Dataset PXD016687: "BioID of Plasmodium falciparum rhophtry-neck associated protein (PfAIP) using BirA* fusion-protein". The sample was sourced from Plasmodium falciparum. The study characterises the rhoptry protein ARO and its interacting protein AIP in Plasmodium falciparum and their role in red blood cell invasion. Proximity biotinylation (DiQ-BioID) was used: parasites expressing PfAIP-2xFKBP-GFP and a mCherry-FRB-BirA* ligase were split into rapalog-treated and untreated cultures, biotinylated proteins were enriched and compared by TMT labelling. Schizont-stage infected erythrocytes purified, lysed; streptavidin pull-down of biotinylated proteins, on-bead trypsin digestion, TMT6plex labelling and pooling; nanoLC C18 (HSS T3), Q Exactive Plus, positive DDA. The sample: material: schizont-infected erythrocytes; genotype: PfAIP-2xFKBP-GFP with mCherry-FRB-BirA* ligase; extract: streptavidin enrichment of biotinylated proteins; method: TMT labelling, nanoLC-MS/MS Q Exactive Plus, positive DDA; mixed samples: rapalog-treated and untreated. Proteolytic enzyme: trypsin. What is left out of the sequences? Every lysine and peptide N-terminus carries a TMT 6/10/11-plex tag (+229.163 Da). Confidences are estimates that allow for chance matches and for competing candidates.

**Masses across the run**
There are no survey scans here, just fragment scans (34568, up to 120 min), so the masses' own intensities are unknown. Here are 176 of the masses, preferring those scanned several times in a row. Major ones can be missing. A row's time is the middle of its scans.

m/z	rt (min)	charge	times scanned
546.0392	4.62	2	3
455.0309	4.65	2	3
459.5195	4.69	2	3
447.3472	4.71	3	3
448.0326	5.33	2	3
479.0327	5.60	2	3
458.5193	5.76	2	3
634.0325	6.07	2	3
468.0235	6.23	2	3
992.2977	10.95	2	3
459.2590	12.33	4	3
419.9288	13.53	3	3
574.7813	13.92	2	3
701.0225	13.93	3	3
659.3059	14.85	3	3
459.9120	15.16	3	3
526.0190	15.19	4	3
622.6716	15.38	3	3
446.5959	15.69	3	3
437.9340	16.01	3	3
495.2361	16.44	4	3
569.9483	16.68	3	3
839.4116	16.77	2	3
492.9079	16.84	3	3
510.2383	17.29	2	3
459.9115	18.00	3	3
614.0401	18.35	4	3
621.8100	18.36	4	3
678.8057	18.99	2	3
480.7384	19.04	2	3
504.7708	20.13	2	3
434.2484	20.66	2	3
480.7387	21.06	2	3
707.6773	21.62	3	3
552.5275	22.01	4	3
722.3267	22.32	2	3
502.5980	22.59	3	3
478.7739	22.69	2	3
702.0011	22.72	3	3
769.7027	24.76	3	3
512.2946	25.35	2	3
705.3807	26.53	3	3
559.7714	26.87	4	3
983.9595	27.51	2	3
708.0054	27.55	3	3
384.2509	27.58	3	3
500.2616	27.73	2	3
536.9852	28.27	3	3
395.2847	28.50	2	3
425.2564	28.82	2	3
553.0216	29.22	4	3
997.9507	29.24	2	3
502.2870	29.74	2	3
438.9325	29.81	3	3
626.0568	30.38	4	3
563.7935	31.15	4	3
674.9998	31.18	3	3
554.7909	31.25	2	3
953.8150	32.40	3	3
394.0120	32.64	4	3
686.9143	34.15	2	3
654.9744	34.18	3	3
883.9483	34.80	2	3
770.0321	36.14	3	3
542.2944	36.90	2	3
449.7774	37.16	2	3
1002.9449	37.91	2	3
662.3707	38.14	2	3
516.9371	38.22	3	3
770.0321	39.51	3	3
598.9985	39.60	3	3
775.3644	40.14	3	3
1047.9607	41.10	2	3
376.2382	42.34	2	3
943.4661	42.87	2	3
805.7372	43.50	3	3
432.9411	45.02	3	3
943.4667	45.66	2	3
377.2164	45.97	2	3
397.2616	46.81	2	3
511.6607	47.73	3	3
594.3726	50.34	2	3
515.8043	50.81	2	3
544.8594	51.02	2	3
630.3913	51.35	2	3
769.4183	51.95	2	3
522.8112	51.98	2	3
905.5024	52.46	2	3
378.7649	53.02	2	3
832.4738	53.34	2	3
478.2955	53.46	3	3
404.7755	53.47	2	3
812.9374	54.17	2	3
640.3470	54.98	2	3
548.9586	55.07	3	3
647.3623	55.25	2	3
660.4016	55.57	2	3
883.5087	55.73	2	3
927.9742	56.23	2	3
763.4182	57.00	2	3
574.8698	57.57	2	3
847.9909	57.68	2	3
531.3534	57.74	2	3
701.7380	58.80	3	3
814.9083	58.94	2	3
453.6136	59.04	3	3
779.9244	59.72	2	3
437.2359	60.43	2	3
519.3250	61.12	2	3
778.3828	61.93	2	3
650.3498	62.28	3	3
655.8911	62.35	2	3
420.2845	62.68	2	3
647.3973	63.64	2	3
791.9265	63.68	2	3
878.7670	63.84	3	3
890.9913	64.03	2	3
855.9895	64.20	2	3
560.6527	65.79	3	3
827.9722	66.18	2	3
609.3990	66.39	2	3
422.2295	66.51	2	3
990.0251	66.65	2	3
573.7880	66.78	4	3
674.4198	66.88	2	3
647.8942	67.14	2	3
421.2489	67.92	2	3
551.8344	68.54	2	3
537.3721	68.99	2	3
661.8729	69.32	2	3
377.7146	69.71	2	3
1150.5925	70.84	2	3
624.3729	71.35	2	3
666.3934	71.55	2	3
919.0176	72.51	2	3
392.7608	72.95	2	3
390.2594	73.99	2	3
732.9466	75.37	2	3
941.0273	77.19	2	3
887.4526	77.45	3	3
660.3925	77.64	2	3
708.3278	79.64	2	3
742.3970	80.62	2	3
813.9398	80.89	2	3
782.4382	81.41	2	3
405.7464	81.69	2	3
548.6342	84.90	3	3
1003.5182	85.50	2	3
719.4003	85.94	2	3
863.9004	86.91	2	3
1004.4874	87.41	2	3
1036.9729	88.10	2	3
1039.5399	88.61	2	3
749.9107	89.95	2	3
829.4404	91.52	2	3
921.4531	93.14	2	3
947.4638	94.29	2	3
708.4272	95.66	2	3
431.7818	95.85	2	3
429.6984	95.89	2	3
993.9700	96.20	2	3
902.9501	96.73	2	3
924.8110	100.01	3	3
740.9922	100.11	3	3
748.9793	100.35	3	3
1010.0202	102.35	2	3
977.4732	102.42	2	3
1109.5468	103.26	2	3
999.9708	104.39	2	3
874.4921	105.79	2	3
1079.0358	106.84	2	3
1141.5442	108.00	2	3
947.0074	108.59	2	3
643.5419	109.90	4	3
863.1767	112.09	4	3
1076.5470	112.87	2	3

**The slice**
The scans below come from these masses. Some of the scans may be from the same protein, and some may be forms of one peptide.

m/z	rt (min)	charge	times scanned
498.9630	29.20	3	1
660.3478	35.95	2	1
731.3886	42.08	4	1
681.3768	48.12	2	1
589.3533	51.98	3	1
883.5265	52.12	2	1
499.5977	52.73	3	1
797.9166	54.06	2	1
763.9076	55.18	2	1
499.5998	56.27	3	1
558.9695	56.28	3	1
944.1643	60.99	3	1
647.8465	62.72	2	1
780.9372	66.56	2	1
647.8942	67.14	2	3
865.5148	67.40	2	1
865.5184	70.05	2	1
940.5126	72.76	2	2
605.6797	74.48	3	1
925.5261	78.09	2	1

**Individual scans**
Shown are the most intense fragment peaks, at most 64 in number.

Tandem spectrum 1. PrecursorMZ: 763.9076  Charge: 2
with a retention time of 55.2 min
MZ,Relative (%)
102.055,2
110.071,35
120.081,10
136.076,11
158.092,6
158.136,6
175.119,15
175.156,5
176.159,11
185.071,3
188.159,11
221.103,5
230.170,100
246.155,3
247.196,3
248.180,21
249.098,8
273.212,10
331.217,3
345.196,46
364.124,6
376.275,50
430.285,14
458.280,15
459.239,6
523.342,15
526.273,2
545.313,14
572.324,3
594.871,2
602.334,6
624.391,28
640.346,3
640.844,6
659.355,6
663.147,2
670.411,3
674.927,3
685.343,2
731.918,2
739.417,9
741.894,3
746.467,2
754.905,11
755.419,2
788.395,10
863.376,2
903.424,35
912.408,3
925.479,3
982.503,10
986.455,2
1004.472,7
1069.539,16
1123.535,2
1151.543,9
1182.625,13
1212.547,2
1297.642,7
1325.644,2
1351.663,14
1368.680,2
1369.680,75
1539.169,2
Ranking: {"N(+0.98)ISGGEDTFK": "99%"}
Peak identities: 102.055 is imm E; 120.081 is imm F; 230.170 is whole tag; 345.196 is b1; 376.275 is y1; 430.285 is a2; 458.280 is b2; 523.342 is y2; 545.313 is b3; 602.334 is b4; 624.391 is y3; 659.355 is b5; 739.417 is y4; 754.905 is precursor-H2O^2+; 788.395 is b6; 903.424 is b7; 925.479 is y6; 982.503 is y7; 986.455 is b8-H2O; 1004.472 is b8; 1069.539 is y8; 1151.543 is b9; 1182.625 is y9

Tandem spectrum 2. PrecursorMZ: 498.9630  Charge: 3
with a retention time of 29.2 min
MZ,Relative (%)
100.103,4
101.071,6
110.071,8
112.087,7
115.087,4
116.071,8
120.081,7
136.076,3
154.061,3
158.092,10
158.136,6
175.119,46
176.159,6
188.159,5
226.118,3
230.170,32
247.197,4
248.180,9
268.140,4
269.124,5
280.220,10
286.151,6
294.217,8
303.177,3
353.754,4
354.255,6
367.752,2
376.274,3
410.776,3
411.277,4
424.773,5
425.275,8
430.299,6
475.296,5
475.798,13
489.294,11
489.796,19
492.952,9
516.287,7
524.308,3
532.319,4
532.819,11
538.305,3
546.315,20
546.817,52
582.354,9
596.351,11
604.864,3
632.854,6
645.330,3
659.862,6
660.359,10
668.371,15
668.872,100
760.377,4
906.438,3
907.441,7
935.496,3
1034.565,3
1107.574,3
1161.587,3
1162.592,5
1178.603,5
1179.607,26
Ranking: {"KFNENVQR via the M+2 peak": "99%"}
Peak identities: 101.071 is imm Q; 112.087 is imm R-NH3; 120.081 is imm F; 158.092 is y1-NH3; 175.119 is y1; 230.170 is whole tag; 286.151 is y2-NH3; 294.217 is b1^2+; 303.177 is y2; 367.752 is b2^2+; 424.773 is b3^2+; 425.275 is b3^2+ 13C; 489.294 is b4^2+; 489.796 is b4^2+ 13C; 516.287 is y4; 546.315 is b5^2+; 546.817 is b5^2+ 13C; 645.330 is y5; 906.438 is y7; 907.441 is y7 13C

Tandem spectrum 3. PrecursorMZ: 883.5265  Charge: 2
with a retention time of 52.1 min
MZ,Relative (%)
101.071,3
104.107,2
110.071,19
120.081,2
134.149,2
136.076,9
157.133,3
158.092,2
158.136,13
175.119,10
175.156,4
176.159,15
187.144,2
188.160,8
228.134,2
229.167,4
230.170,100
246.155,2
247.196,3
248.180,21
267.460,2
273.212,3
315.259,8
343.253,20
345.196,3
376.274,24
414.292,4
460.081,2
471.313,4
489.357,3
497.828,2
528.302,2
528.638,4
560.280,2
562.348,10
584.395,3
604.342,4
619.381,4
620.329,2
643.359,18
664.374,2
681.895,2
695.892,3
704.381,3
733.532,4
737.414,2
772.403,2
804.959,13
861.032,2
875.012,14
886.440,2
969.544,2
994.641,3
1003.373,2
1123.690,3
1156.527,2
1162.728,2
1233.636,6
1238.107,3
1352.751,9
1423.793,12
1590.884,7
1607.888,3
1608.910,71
Ranking: {"LANDENFKK": "98%"}
Peak identities: 120.081 is imm F; 230.170 is whole tag; 315.259 is a1; 343.253 is b1; 376.274 is y1; 414.292 is b2; 497.828 is y4^2+; 562.348 is y5^2+; 643.359 is b4; 695.892 is b8^2+; 733.532 is y2; 772.403 is b5; 875.012 is precursor-NH3^2+; 886.440 is b6; 994.641 is y4; 1123.690 is y5; 1352.751 is y7; 1423.793 is y8

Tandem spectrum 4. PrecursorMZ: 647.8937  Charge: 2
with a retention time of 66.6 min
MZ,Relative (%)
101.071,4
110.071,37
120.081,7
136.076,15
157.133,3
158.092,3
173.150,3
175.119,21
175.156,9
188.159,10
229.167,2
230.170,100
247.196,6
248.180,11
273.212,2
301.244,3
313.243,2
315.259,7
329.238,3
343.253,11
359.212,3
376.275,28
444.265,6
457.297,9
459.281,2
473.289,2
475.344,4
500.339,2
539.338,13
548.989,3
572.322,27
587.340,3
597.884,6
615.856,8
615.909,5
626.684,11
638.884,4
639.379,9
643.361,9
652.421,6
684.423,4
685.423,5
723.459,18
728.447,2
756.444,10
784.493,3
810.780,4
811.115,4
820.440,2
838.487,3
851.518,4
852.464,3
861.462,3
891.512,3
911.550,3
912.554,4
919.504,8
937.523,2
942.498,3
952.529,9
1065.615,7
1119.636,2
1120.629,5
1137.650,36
Ranking: {"LNDALYK": "50%", "INDALYK": "50%"}
The I/L forms fit the peaks equally well.
Peak identities for the leading candidate: 136.076 is imm Y; 230.170 is whole tag; 315.259 is a1; 343.253 is b1; 376.275 is y1; 457.297 is b2; 539.338 is y2; 572.322 is b3; 638.884 is precursor-H2O^2+; 639.379 is precursor-NH3^2+; 643.361 is b4; 652.421 is y3; 723.459 is y4; 728.447 is a5; 756.444 is b5; 838.487 is y5; 891.512 is a6; 919.504 is b6; 952.529 is y6

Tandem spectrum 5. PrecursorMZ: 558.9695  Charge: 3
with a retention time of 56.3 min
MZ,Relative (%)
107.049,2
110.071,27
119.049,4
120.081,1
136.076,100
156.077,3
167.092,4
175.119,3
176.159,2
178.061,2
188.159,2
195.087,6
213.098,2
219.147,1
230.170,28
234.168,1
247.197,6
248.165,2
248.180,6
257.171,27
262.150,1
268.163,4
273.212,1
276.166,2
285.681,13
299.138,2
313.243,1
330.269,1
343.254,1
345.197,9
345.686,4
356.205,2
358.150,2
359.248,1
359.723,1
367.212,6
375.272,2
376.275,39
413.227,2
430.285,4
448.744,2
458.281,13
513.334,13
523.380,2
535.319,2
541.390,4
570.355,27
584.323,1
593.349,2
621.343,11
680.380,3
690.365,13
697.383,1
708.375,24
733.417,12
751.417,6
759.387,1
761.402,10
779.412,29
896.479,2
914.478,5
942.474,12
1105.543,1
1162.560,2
Ranking: {"DIYSAYYGHK": "99%"}
Peak identities: 110.071 is imm H; 136.076 is imm Y; 167.092 is GH-CO internal; 195.087 is GH internal; 230.170 is whole tag; 257.171 is y2^2+; 285.681 is y3^2+; 345.197 is b1; 358.150 is YGH internal; 359.248 is y1-NH3; 367.212 is y4^2+; 376.275 is y1; 430.285 is a2; 448.744 is y5^2+; 458.281 is b2; 513.334 is y2; 570.355 is y3; 593.349 is a3; 621.343 is b3; 680.380 is a4; 690.365 is b4-H2O; 708.375 is b4; 733.417 is y4; 751.417 is a5; 761.402 is b5-H2O; 779.412 is b5; 896.479 is y5; 914.478 is a6; 942.474 is b6; 1105.543 is b7; 1162.560 is b8

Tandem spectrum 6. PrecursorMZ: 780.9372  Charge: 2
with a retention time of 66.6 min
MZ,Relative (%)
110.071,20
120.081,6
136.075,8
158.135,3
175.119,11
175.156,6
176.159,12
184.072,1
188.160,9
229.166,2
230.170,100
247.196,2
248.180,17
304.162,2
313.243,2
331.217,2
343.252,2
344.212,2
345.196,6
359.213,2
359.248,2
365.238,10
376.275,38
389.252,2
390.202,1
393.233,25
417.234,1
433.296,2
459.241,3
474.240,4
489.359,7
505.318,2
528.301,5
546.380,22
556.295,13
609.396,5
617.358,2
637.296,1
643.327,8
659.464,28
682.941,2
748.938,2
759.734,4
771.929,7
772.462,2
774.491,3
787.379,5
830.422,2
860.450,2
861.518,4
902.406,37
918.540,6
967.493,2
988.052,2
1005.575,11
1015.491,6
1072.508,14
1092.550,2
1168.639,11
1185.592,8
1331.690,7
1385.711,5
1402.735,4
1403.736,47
Ranking: {"YYSGSDIGIK": "99%"}
Peak identities: 136.075 is imm Y; 230.170 is whole tag; 359.248 is y1-NH3; 365.238 is a1; 376.275 is y1; 393.233 is b1; 489.359 is y2; 528.301 is a2; 546.380 is y3; 556.295 is b2; 643.327 is b3; 659.464 is y4; 771.929 is precursor-H2O^2+; 774.491 is y5; 787.379 is b5; 861.518 is y6; 902.406 is b6; 918.540 is y7; 1005.575 is y8; 1015.491 is b7; 1072.508 is b8; 1168.639 is y9; 1185.592 is b9

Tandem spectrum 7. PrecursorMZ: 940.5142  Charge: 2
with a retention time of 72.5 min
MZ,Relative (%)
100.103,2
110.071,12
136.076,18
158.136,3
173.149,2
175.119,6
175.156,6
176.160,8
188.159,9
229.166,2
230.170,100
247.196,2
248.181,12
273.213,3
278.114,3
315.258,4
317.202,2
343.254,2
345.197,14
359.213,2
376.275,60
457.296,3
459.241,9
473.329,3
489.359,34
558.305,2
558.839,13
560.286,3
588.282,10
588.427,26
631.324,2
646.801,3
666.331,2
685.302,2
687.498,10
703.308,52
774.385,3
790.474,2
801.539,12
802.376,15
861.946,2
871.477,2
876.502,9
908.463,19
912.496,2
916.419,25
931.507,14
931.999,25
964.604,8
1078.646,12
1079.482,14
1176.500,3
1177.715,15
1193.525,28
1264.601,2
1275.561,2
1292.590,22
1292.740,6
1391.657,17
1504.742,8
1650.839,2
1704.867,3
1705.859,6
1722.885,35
Ranking: {"N(+0.98)NEDVNYNVVLK": "98%"}
Peak identities: 136.076 is imm Y; 230.170 is whole tag; 278.114 is NY internal; 317.202 is a1; 345.197 is b1; 376.275 is y1; 459.241 is b2; 489.359 is y2; 560.286 is a3; 588.282 is b3; 588.427 is y3; 685.302 is b4-H2O; 687.498 is y4; 703.308 is b4; 774.385 is a5; 801.539 is y5; 802.376 is b5; 916.419 is b6; 931.507 is precursor-H2O^2+; 931.999 is precursor-NH3^2+; 964.604 is y6; 1078.646 is y7; 1079.482 is b7; 1176.500 is b8-NH3; 1177.715 is y8; 1193.525 is b8; 1264.601 is a9; 1275.561 is b9-NH3; 1292.590 is b9; 1292.740 is y9; 1391.657 is b10; 1504.742 is b11

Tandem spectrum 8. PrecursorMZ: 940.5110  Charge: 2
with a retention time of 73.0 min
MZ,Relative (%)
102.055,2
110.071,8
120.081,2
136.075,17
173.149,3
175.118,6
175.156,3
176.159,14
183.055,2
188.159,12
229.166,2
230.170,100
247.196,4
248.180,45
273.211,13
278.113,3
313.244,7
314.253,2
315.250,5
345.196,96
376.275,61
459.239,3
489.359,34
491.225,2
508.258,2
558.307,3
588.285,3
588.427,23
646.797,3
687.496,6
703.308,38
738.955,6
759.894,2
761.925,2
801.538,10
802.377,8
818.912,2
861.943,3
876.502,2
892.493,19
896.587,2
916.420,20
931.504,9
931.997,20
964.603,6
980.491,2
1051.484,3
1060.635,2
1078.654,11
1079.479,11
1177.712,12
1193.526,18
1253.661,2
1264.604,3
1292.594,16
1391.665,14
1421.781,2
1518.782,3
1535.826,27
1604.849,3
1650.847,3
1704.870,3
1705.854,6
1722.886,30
The same precursor as scan 7. Shared peaks include scan 7's b10, y1, y2, y3, y4, y5, y6 and y8.
Ranking: {"N(+0.98)NEDVNYNVVLK": "99%"}
Peak identities: 102.055 is imm E; 136.075 is imm Y; 230.170 is whole tag; 278.113 is NY internal; 345.196 is b1; 376.275 is y1; 459.239 is b2; 489.359 is y2; 491.225 is VNYN internal; 588.285 is b3; 588.427 is y3; 687.496 is y4; 703.308 is b4; 801.538 is y5; 802.377 is b5; 916.420 is b6; 931.504 is precursor-H2O^2+; 931.997 is precursor-NH3^2+; 964.603 is y6; 1051.484 is a7; 1079.479 is b7; 1177.712 is y8; 1193.526 is b8; 1264.604 is a9; 1292.594 is b9; 1391.665 is b10; 1421.781 is y10; 1535.826 is y11

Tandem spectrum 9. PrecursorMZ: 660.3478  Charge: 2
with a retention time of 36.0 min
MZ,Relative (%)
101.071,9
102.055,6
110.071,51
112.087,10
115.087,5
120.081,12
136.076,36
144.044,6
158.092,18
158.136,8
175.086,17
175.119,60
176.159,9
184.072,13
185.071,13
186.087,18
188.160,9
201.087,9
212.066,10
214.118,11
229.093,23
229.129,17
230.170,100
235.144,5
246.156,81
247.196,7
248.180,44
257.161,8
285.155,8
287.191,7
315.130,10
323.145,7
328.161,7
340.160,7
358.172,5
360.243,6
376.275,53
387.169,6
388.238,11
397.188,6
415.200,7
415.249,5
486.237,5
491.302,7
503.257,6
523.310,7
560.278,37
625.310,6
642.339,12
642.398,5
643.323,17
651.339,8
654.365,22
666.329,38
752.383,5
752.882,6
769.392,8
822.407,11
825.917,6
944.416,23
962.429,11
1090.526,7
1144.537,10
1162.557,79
Ranking: {"GTYDYDK": "99%"}
Peak identities: 136.076 is imm Y; 230.170 is whole tag; 287.191 is b1; 360.243 is a2; 376.275 is y1; 388.238 is b2; 491.302 is y2; 523.310 is a3; 651.339 is precursor-H2O^2+; 654.365 is y3; 666.329 is b4; 769.392 is y4; 944.416 is b6

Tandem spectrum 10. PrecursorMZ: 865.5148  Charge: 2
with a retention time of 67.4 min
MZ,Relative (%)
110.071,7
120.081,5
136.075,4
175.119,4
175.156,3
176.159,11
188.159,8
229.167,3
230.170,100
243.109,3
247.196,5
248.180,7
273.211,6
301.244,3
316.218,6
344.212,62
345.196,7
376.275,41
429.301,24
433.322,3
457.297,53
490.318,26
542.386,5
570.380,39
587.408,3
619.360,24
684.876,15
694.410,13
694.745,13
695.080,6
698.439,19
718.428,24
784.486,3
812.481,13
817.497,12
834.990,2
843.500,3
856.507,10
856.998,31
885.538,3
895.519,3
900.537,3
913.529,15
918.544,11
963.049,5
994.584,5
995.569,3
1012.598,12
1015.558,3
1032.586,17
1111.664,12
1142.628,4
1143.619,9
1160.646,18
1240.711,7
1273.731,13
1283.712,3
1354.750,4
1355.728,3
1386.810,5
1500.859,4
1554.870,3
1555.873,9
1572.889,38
Ranking: {"NIIQNTVVQ(+0.98)NK": "99%"}
Peak identities: 230.170 is whole tag; 243.109 is QN internal; 316.218 is a1; 344.212 is b1; 376.275 is y1; 429.301 is a2; 457.297 is b2; 490.318 is y2; 542.386 is a3; 570.380 is b3; 619.360 is y3; 698.439 is b4; 718.428 is y4; 784.486 is a5; 812.481 is b5; 817.497 is y5; 856.507 is precursor-H2O^2+; 856.998 is precursor-NH3^2+; 885.538 is a6; 895.519 is b6-H2O; 900.537 is y6-H2O; 913.529 is b6; 918.544 is y6; 994.584 is b7-H2O; 995.569 is b7-NH3; 1012.598 is b7; 1015.558 is y7-NH3; 1032.586 is y7; 1111.664 is b8; 1142.628 is y8-H2O; 1143.619 is y8-NH3; 1160.646 is y8; 1240.711 is b9; 1273.731 is y9; 1354.750 is b10; 1386.810 is y10

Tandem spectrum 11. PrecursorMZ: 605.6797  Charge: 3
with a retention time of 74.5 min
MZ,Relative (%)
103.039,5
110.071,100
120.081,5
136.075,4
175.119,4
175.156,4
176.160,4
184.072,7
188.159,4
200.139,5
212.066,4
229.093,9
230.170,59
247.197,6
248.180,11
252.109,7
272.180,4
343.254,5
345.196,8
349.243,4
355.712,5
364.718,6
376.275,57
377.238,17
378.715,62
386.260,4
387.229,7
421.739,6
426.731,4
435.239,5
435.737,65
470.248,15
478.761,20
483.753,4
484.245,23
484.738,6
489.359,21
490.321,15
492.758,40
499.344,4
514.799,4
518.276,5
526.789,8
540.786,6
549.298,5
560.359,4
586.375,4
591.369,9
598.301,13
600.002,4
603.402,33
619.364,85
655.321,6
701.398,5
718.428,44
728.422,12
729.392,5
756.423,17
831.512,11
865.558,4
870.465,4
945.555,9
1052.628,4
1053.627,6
Ranking: {"FLEHNNLDNLK": "99%"}
Peak identities: 110.071 is imm H; 120.081 is imm F; 229.093 is NN internal; 230.170 is whole tag; 252.109 is HN internal; 349.243 is a1; 376.275 is y1; 377.238 is b1; 378.715 is b4^2+; 426.731 is b5-H2O^2+; 435.737 is b5^2+; 483.753 is b6-H2O^2+; 484.245 is b6-NH3^2+; 489.359 is y2; 490.321 is b2; 492.758 is b6^2+; 540.786 is b7-NH3^2+; 549.298 is b7^2+; 586.375 is y3-NH3; 591.369 is a3; 598.301 is b8-NH3^2+; 600.002 is precursor-NH3^3+; 603.402 is y3; 619.364 is b3; 655.321 is b9-NH3^2+; 701.398 is y4-NH3; 718.428 is y4; 756.423 is b4; 831.512 is y5; 870.465 is b5; 945.555 is y6

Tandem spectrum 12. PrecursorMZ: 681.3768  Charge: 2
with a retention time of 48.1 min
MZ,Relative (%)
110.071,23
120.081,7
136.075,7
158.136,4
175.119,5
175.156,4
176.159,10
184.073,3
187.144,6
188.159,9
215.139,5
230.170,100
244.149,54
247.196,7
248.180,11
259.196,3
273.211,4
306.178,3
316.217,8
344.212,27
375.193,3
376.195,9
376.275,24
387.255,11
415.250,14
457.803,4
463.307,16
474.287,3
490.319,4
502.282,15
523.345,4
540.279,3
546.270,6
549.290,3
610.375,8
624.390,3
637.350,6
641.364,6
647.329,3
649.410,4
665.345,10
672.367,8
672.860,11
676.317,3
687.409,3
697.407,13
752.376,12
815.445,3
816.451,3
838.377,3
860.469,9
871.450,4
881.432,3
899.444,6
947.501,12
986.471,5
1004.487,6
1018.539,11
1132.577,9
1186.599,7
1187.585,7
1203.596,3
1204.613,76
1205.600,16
Ranking: {"NASYSFSK": "99%"}
Peak identities: 120.081 is imm F; 136.075 is imm Y; 230.170 is whole tag; 316.217 is a1; 344.212 is b1; 376.275 is y1; 387.255 is a2; 415.250 is b2; 463.307 is y2; 474.287 is a3; 502.282 is b3; 610.375 is y3; 637.350 is a4; 647.329 is b4-H2O; 665.345 is b4; 672.367 is precursor-H2O^2+; 672.860 is precursor-NH3^2+; 697.407 is y4; 752.376 is b5; 860.469 is y5; 871.450 is a6; 881.432 is b6-H2O; 899.444 is b6; 947.501 is y6; 986.471 is b7; 1018.539 is y7

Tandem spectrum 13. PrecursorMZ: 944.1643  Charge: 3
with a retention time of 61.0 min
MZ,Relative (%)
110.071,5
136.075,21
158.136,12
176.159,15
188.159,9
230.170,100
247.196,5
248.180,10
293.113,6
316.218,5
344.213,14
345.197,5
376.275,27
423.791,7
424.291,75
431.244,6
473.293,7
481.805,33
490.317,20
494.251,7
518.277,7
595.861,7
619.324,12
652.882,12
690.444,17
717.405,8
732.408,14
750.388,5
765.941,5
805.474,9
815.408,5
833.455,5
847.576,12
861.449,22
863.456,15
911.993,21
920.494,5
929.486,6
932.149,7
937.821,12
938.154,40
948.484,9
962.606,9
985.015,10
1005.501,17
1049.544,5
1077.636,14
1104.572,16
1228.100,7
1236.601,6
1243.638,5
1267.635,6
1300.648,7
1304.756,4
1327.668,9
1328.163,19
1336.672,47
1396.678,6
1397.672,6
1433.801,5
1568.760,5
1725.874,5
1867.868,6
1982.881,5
Ranking: {"NSSTLESGVYEENIN(+0.98)DKNK via the M+1 peak": "90%"}
Peak identities: 136.075 is imm Y; 230.170 is whole tag; 293.113 is YE internal; 316.218 is a1; 344.213 is b1; 376.275 is y1; 424.291 is y3^2+; 431.244 is b2; 473.293 is y2-NH3; 481.805 is y4^2+; 490.317 is y2; 518.277 is b3; 595.861 is y6^2+; 619.324 is b4; 652.882 is y7^2+; 717.405 is y8^2+; 732.408 is b5; 833.455 is a6; 847.576 is y3; 861.449 is b6; 863.456 is y10^2+; 920.494 is a7; 937.821 is precursor-H2O^3+; 938.154 is precursor-NH3^3+; 948.484 is b7; 962.606 is y4; 985.015 is y13^2+; 1005.501 is b8; 1049.544 is y14^2+; 1077.636 is y5; 1104.572 is b9; 1243.638 is y18^2+; 1267.635 is b10; 1304.756 is y7; 1396.678 is b11; 1397.672 is b11 13C; 1433.801 is y8; 1867.868 is b15

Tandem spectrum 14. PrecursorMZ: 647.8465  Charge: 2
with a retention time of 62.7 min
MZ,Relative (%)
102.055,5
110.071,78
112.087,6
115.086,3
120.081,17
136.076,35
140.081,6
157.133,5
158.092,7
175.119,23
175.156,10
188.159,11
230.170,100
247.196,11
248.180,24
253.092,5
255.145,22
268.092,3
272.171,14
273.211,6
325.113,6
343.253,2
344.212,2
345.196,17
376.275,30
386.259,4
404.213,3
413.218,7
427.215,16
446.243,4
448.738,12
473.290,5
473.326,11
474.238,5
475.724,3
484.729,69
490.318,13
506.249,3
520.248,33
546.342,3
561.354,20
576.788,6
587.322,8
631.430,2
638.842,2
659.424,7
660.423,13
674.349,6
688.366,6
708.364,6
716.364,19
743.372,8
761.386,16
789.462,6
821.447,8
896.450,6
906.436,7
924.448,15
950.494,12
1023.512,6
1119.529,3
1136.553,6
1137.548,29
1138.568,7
Ranking: {"DELSSYVPR": "99%"}
Peak identities: 102.055 is imm E; 112.087 is imm R-NH3; 136.076 is imm Y; 158.092 is y1-NH3; 175.119 is y1; 230.170 is whole tag; 255.145 is y2-NH3; 272.171 is y2; 345.196 is b1; 446.243 is a2; 474.238 is b2; 587.322 is b3; 638.842 is precursor-H2O^2+; 674.349 is b4; 708.364 is y6; 743.372 is b5-H2O; 761.386 is b5; 821.447 is y7; 896.450 is a6; 906.436 is b6-H2O; 924.448 is b6; 950.494 is y8; 1023.512 is b7

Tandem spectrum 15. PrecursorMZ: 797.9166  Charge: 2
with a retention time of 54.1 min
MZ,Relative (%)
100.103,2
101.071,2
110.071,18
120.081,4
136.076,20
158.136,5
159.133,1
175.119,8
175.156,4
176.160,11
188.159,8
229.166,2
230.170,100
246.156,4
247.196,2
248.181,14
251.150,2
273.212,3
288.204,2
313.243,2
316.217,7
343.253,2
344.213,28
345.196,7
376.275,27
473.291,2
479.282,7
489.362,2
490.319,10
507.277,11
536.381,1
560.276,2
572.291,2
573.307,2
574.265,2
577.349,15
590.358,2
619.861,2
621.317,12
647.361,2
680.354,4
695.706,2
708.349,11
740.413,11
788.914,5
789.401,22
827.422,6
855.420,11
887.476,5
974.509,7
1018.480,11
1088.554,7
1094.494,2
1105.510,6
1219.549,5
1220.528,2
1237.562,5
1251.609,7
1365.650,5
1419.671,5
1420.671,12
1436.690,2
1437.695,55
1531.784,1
Ranking: {"NYNSFYSNK": "99%"}
Peak identities: 120.081 is imm F; 136.076 is imm Y; 230.170 is whole tag; 316.217 is a1; 344.213 is b1; 376.275 is y1; 473.291 is y2-NH3; 479.282 is a2; 490.319 is y2; 507.277 is b2; 577.349 is y3; 621.317 is b3; 680.354 is a4; 708.349 is b4; 740.413 is y4; 788.914 is precursor-H2O^2+; 789.401 is precursor-NH3^2+; 827.422 is a5; 855.420 is b5; 887.476 is y5; 974.509 is y6; 1018.480 is b6; 1088.554 is y7; 1105.510 is b7; 1219.549 is b8; 1251.609 is y8

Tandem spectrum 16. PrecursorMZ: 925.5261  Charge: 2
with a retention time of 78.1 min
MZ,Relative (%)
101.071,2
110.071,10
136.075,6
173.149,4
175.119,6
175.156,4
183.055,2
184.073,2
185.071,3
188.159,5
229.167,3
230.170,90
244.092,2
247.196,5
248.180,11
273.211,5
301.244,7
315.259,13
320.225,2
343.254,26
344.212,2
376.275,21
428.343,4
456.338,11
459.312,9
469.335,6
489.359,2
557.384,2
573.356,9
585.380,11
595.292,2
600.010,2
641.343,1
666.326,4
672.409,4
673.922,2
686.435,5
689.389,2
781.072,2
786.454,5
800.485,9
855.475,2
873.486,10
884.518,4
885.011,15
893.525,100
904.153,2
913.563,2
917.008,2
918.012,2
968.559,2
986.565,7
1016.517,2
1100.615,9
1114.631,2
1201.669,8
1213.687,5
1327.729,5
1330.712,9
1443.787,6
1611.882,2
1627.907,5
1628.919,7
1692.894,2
Ranking: {"LIESNSINLNM(+15.99)K": "99%"}
Peak identities: 230.170 is whole tag; 315.259 is a1; 343.254 is b1; 376.275 is y1; 428.343 is a2; 456.338 is b2; 459.312 is y2-CH4SO; 557.384 is a3; 573.356 is y3-CH4SO; 585.380 is b3; 672.409 is b4; 686.435 is y4-CH4SO; 786.454 is b5; 800.485 is y5-CH4SO; 855.475 is b6-H2O; 873.486 is b6; 893.525 is precursor-CH4SO^2+; 913.563 is y6-CH4SO; 917.008 is precursor-NH3^2+; 968.559 is b7-H2O; 986.565 is b7; 1100.615 is b8; 1201.669 is y9-CH4SO; 1213.687 is b9; 1327.729 is b10; 1330.712 is y10-CH4SO

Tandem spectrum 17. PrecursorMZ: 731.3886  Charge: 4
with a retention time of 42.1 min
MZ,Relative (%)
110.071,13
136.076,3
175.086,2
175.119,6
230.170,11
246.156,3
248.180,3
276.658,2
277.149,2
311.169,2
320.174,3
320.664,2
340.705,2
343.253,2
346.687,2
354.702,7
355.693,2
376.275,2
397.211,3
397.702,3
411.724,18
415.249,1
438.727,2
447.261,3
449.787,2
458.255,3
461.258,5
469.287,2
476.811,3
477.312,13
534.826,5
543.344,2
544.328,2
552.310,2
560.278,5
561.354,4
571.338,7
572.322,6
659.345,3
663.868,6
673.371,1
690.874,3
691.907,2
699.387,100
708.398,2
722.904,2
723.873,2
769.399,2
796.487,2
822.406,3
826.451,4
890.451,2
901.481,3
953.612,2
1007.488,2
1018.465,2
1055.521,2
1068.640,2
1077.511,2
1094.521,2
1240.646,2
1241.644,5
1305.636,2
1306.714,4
Ranking: {"NNIHNVYNNNNSNIN(+0.98)GYKK": "99%"}
Peak identities: 110.071 is imm H; 136.076 is imm Y; 230.170 is whole tag; 354.702 is b4^2+; 376.275 is y1; 411.724 is b5^2+; 458.255 is b2; 461.258 is b6^2+; 477.312 is y4^2+; 534.826 is y5^2+; 543.344 is a3; 571.338 is b3; 691.907 is y8^2+; 708.398 is b4; 953.612 is y4; 1068.640 is y5

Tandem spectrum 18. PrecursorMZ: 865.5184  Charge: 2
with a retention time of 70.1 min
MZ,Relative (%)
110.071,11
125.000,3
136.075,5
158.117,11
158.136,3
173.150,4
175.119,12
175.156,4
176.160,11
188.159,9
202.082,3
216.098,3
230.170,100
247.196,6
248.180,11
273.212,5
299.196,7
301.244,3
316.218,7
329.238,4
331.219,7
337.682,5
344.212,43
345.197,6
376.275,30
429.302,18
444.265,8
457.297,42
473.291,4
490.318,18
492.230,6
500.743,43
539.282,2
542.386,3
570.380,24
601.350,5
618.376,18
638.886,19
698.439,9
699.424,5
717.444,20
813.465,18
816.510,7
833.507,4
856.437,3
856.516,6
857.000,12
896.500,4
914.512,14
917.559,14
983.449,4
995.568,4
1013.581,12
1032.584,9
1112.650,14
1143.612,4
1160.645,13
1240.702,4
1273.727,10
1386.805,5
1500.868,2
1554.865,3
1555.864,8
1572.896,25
The same precursor as scan 10, but 3 min later. A modification may sit on another residue here, which would move the fragments between the two sites. Shared peaks include scan 10's b4, b9, y1, y2, y7, y8, y9 and y10.
Ranking: {"NIIQN(+0.98)TVVQNK": "99%"}
Peak identities: 230.170 is whole tag; 316.218 is a1; 344.212 is b1; 376.275 is y1; 429.302 is a2; 457.297 is b2; 473.291 is y2-NH3; 490.318 is y2; 542.386 is a3; 570.380 is b3; 601.350 is y3-NH3; 618.376 is y3; 698.439 is b4; 717.444 is y4; 813.465 is b5; 816.510 is y5; 857.000 is precursor-NH3^2+; 896.500 is b6-H2O; 914.512 is b6; 917.559 is y6; 995.568 is b7-H2O; 1013.581 is b7; 1032.584 is y7; 1112.650 is b8; 1143.612 is y8-NH3; 1160.645 is y8; 1240.702 is b9; 1273.727 is y9; 1386.805 is y10

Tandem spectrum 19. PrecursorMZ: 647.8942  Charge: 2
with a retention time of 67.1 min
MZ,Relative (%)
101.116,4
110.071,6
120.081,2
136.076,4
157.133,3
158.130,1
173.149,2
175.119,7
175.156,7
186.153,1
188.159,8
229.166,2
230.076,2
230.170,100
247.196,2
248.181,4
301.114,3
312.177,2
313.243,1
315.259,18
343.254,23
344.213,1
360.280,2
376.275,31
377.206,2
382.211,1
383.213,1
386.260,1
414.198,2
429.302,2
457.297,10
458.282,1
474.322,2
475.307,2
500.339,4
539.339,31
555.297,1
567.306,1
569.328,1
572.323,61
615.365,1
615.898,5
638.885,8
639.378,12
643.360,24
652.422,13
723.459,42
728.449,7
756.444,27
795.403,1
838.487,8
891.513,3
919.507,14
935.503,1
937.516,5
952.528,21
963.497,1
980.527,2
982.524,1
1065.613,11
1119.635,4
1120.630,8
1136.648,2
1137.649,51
Ranking: {"LNDALYK": "50%", "INDALYK": "50%"}
The I/L forms fit the peaks equally well.
Peak identities for the leading candidate: 136.076 is imm Y; 230.076 is ND internal; 230.170 is whole tag; 301.114 is NDA internal; 315.259 is a1; 343.254 is b1; 376.275 is y1; 414.198 is NDAL internal; 429.302 is a2; 457.297 is b2; 539.339 is y2; 555.297 is b3-NH3; 572.323 is b3; 615.365 is a4; 638.885 is precursor-H2O^2+; 639.378 is precursor-NH3^2+; 643.360 is b4; 652.422 is y3; 723.459 is y4; 728.449 is a5; 756.444 is b5; 838.487 is y5; 891.513 is a6; 919.507 is b6; 935.503 is y6-NH3; 952.528 is y6

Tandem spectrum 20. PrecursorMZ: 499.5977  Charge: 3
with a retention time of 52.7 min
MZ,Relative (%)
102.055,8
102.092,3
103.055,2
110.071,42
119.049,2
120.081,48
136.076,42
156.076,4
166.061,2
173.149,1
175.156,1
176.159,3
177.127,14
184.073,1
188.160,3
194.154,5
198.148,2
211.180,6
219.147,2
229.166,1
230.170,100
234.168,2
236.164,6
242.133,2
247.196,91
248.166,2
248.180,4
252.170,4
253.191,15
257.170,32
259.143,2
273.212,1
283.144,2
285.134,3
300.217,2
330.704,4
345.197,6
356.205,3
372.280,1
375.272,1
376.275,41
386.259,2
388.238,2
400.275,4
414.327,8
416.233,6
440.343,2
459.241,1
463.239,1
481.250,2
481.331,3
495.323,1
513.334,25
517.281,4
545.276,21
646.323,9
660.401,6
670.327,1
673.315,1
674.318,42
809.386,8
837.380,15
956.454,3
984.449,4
Ranking: {"N(+0.98)AEEYFHK": "99%"}
Peak identities: 102.055 is imm E; 110.071 is imm H; 120.081 is imm F; 136.076 is imm Y; 230.170 is whole tag; 257.170 is y2^2+; 285.134 is FH internal; 330.704 is y3^2+; 345.197 is b1; 376.275 is y1; 388.238 is a2; 416.233 is b2; 495.323 is y2-H2O; 513.334 is y2; 517.281 is a3; 545.276 is b3; 646.323 is a4; 660.401 is y3; 674.318 is b4; 809.386 is a5; 837.380 is b5; 956.454 is a6; 984.449 is b6

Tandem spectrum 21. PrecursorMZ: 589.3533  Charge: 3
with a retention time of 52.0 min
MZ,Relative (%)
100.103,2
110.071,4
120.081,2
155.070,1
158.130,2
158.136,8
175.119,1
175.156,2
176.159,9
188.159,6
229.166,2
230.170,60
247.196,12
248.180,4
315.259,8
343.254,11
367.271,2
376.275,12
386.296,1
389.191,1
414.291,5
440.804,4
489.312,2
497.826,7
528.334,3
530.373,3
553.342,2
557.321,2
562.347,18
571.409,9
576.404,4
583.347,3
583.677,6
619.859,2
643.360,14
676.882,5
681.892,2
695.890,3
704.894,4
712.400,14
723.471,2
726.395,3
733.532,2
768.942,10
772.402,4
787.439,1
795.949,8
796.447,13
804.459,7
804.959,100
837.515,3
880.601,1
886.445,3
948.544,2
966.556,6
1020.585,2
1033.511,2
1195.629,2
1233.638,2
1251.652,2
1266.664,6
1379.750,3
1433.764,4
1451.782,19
Same neutral mass as scan 3, in a different charge state and at about the same time. Shared peaks include scan 3's b4, b5, b6, b8^2+, y1, y2, y4^2+ and y5^2+.
Ranking: {"LANDENFKK": "99%"}
Peak identities: 120.081 is imm F; 230.170 is whole tag; 315.259 is a1; 343.254 is b1; 367.271 is y2^2+; 376.275 is y1; 386.296 is a2; 414.291 is b2; 440.804 is y3^2+; 489.312 is y4-NH3^2+; 497.826 is y4^2+; 528.334 is b3; 553.342 is y5-H2O^2+; 562.347 is y5^2+; 583.347 is precursor-H2O^3+; 583.677 is precursor-NH3^3+; 619.859 is y6^2+; 643.360 is b4; 676.882 is y7^2+; 695.890 is b8^2+; 712.400 is y8^2+; 733.532 is y2; 772.402 is b5; 880.601 is y3; 886.445 is b6; 1033.511 is b7

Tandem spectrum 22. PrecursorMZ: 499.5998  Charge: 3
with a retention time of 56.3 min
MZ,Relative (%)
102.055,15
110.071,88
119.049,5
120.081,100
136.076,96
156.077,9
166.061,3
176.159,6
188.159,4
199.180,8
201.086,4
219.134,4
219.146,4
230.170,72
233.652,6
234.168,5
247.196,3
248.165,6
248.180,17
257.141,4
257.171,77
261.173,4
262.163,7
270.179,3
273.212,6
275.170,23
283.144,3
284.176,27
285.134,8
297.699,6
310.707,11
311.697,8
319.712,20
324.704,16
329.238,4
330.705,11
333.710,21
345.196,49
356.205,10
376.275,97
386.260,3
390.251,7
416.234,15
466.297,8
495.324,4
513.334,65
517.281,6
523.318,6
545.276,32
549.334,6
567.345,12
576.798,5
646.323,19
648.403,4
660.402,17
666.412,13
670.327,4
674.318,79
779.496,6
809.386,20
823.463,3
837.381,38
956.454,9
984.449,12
Same precursor as scan 20, but 4 min later. Recurring here: scan 20's b4, b5, b6, y1, y2, y2^2+, y3 and y3^2+.
Ranking: {"N(+0.98)AEEYFHK": "99%"}
Peak identities: 102.055 is imm E; 110.071 is imm H; 120.081 is imm F; 136.076 is imm Y; 201.086 is AE internal; 230.170 is whole tag; 257.141 is FH-CO internal; 257.171 is y2^2+; 285.134 is FH internal; 330.705 is y3^2+; 345.196 is b1; 376.275 is y1; 416.234 is b2; 495.324 is y2-H2O; 513.334 is y2; 517.281 is a3; 545.276 is b3; 576.798 is y7^2+; 646.323 is a4; 660.402 is y3; 674.318 is b4; 809.386 is a5; 823.463 is y4; 837.381 is b5; 956.454 is a6; 984.449 is b6

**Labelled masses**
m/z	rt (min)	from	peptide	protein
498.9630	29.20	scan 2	KFNENVQR via the M+2 peak	Sel1 repeat-containing protein, putative (Q9TY98)
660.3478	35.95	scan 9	GTYDYDK	Sel1 repeat-containing protein, putative (Q9TY98)
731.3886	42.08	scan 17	NNIHNVYNNNNSNIN(+0.98)GYKK	Sel1 repeat-containing protein, putative (Q9TY98)
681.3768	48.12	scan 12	NASYSFSK	Sel1 repeat-containing protein, putative (Q9TY98)
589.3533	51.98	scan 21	LANDENFKK	Sel1 repeat-containing protein, putative (Q9TY98)
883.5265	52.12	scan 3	LANDENFKK	Sel1 repeat-containing protein, putative (Q9TY98)
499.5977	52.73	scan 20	N(+0.98)AEEYFHK	Sel1 repeat-containing protein, putative (Q9TY98)
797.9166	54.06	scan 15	NYNSFYSNK	Sel1 repeat-containing protein, putative (Q9TY98)
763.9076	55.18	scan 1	N(+0.98)ISGGEDTFK	Sel1 repeat-containing protein, putative (Q9TY98)
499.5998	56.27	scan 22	N(+0.98)AEEYFHK	Sel1 repeat-containing protein, putative (Q9TY98)
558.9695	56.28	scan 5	DIYSAYYGHK	Sel1 repeat-containing protein, putative (Q9TY98)
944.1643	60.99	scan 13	NSSTLESGVYEENIN(+0.98)DKNK via the M+1 peak	Sel1 repeat-containing protein, putative (Q9TY98)
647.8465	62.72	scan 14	DELSSYVPR	Sel1 repeat-containing protein, putative (Q9TY98)
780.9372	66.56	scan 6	YYSGSDIGIK	Sel1 repeat-containing protein, putative (Q9TY98)
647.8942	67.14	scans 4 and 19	LNDALYK (I or L uncertain)	DnaJ protein, putative (Q8IB72)
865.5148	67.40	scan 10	NIIQNTVVQ(+0.98)NK	Sel1 repeat-containing protein, putative (Q9TY98)
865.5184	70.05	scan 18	NIIQN(+0.98)TVVQNK	Sel1 repeat-containing protein, putative (Q9TY98)
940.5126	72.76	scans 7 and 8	N(+0.98)NEDVNYNVVLK	Sel1 repeat-containing protein, putative (Q9TY98)
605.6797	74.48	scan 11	FLEHNNLDNLK	Sel1 repeat-containing protein, putative (Q9TY98)
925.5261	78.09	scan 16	LIESNSINLNM(+15.99)K	DnaJ protein, putative (Q8IB72)

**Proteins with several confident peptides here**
- Scans 1, 2, 3, 5, 6, 7, 8, 9, 10, 11, 12, 13, 14, 15, 17, 18, 20, 21 and 22: 15 peptides of Sel1 repeat-containing protein, putative (PF3D7_0204100, Q9TY98). These scans cover residues 60-68, 101-112, 520-529, 595-603, 755-761, 1047-1076, 1431-1438, 1492-1501, 1655-1673, 1722-1729, 1808-1815, 2044-2052, 2114-2123 and 2169-2179 of its 2295 residues.
- Scans 4, 16 and 19: 2 peptides of DnaJ protein, putative (PF3D7_0823800, Q8IB72). These scans cover residues 182-193 and 305-311 of its 655 residues.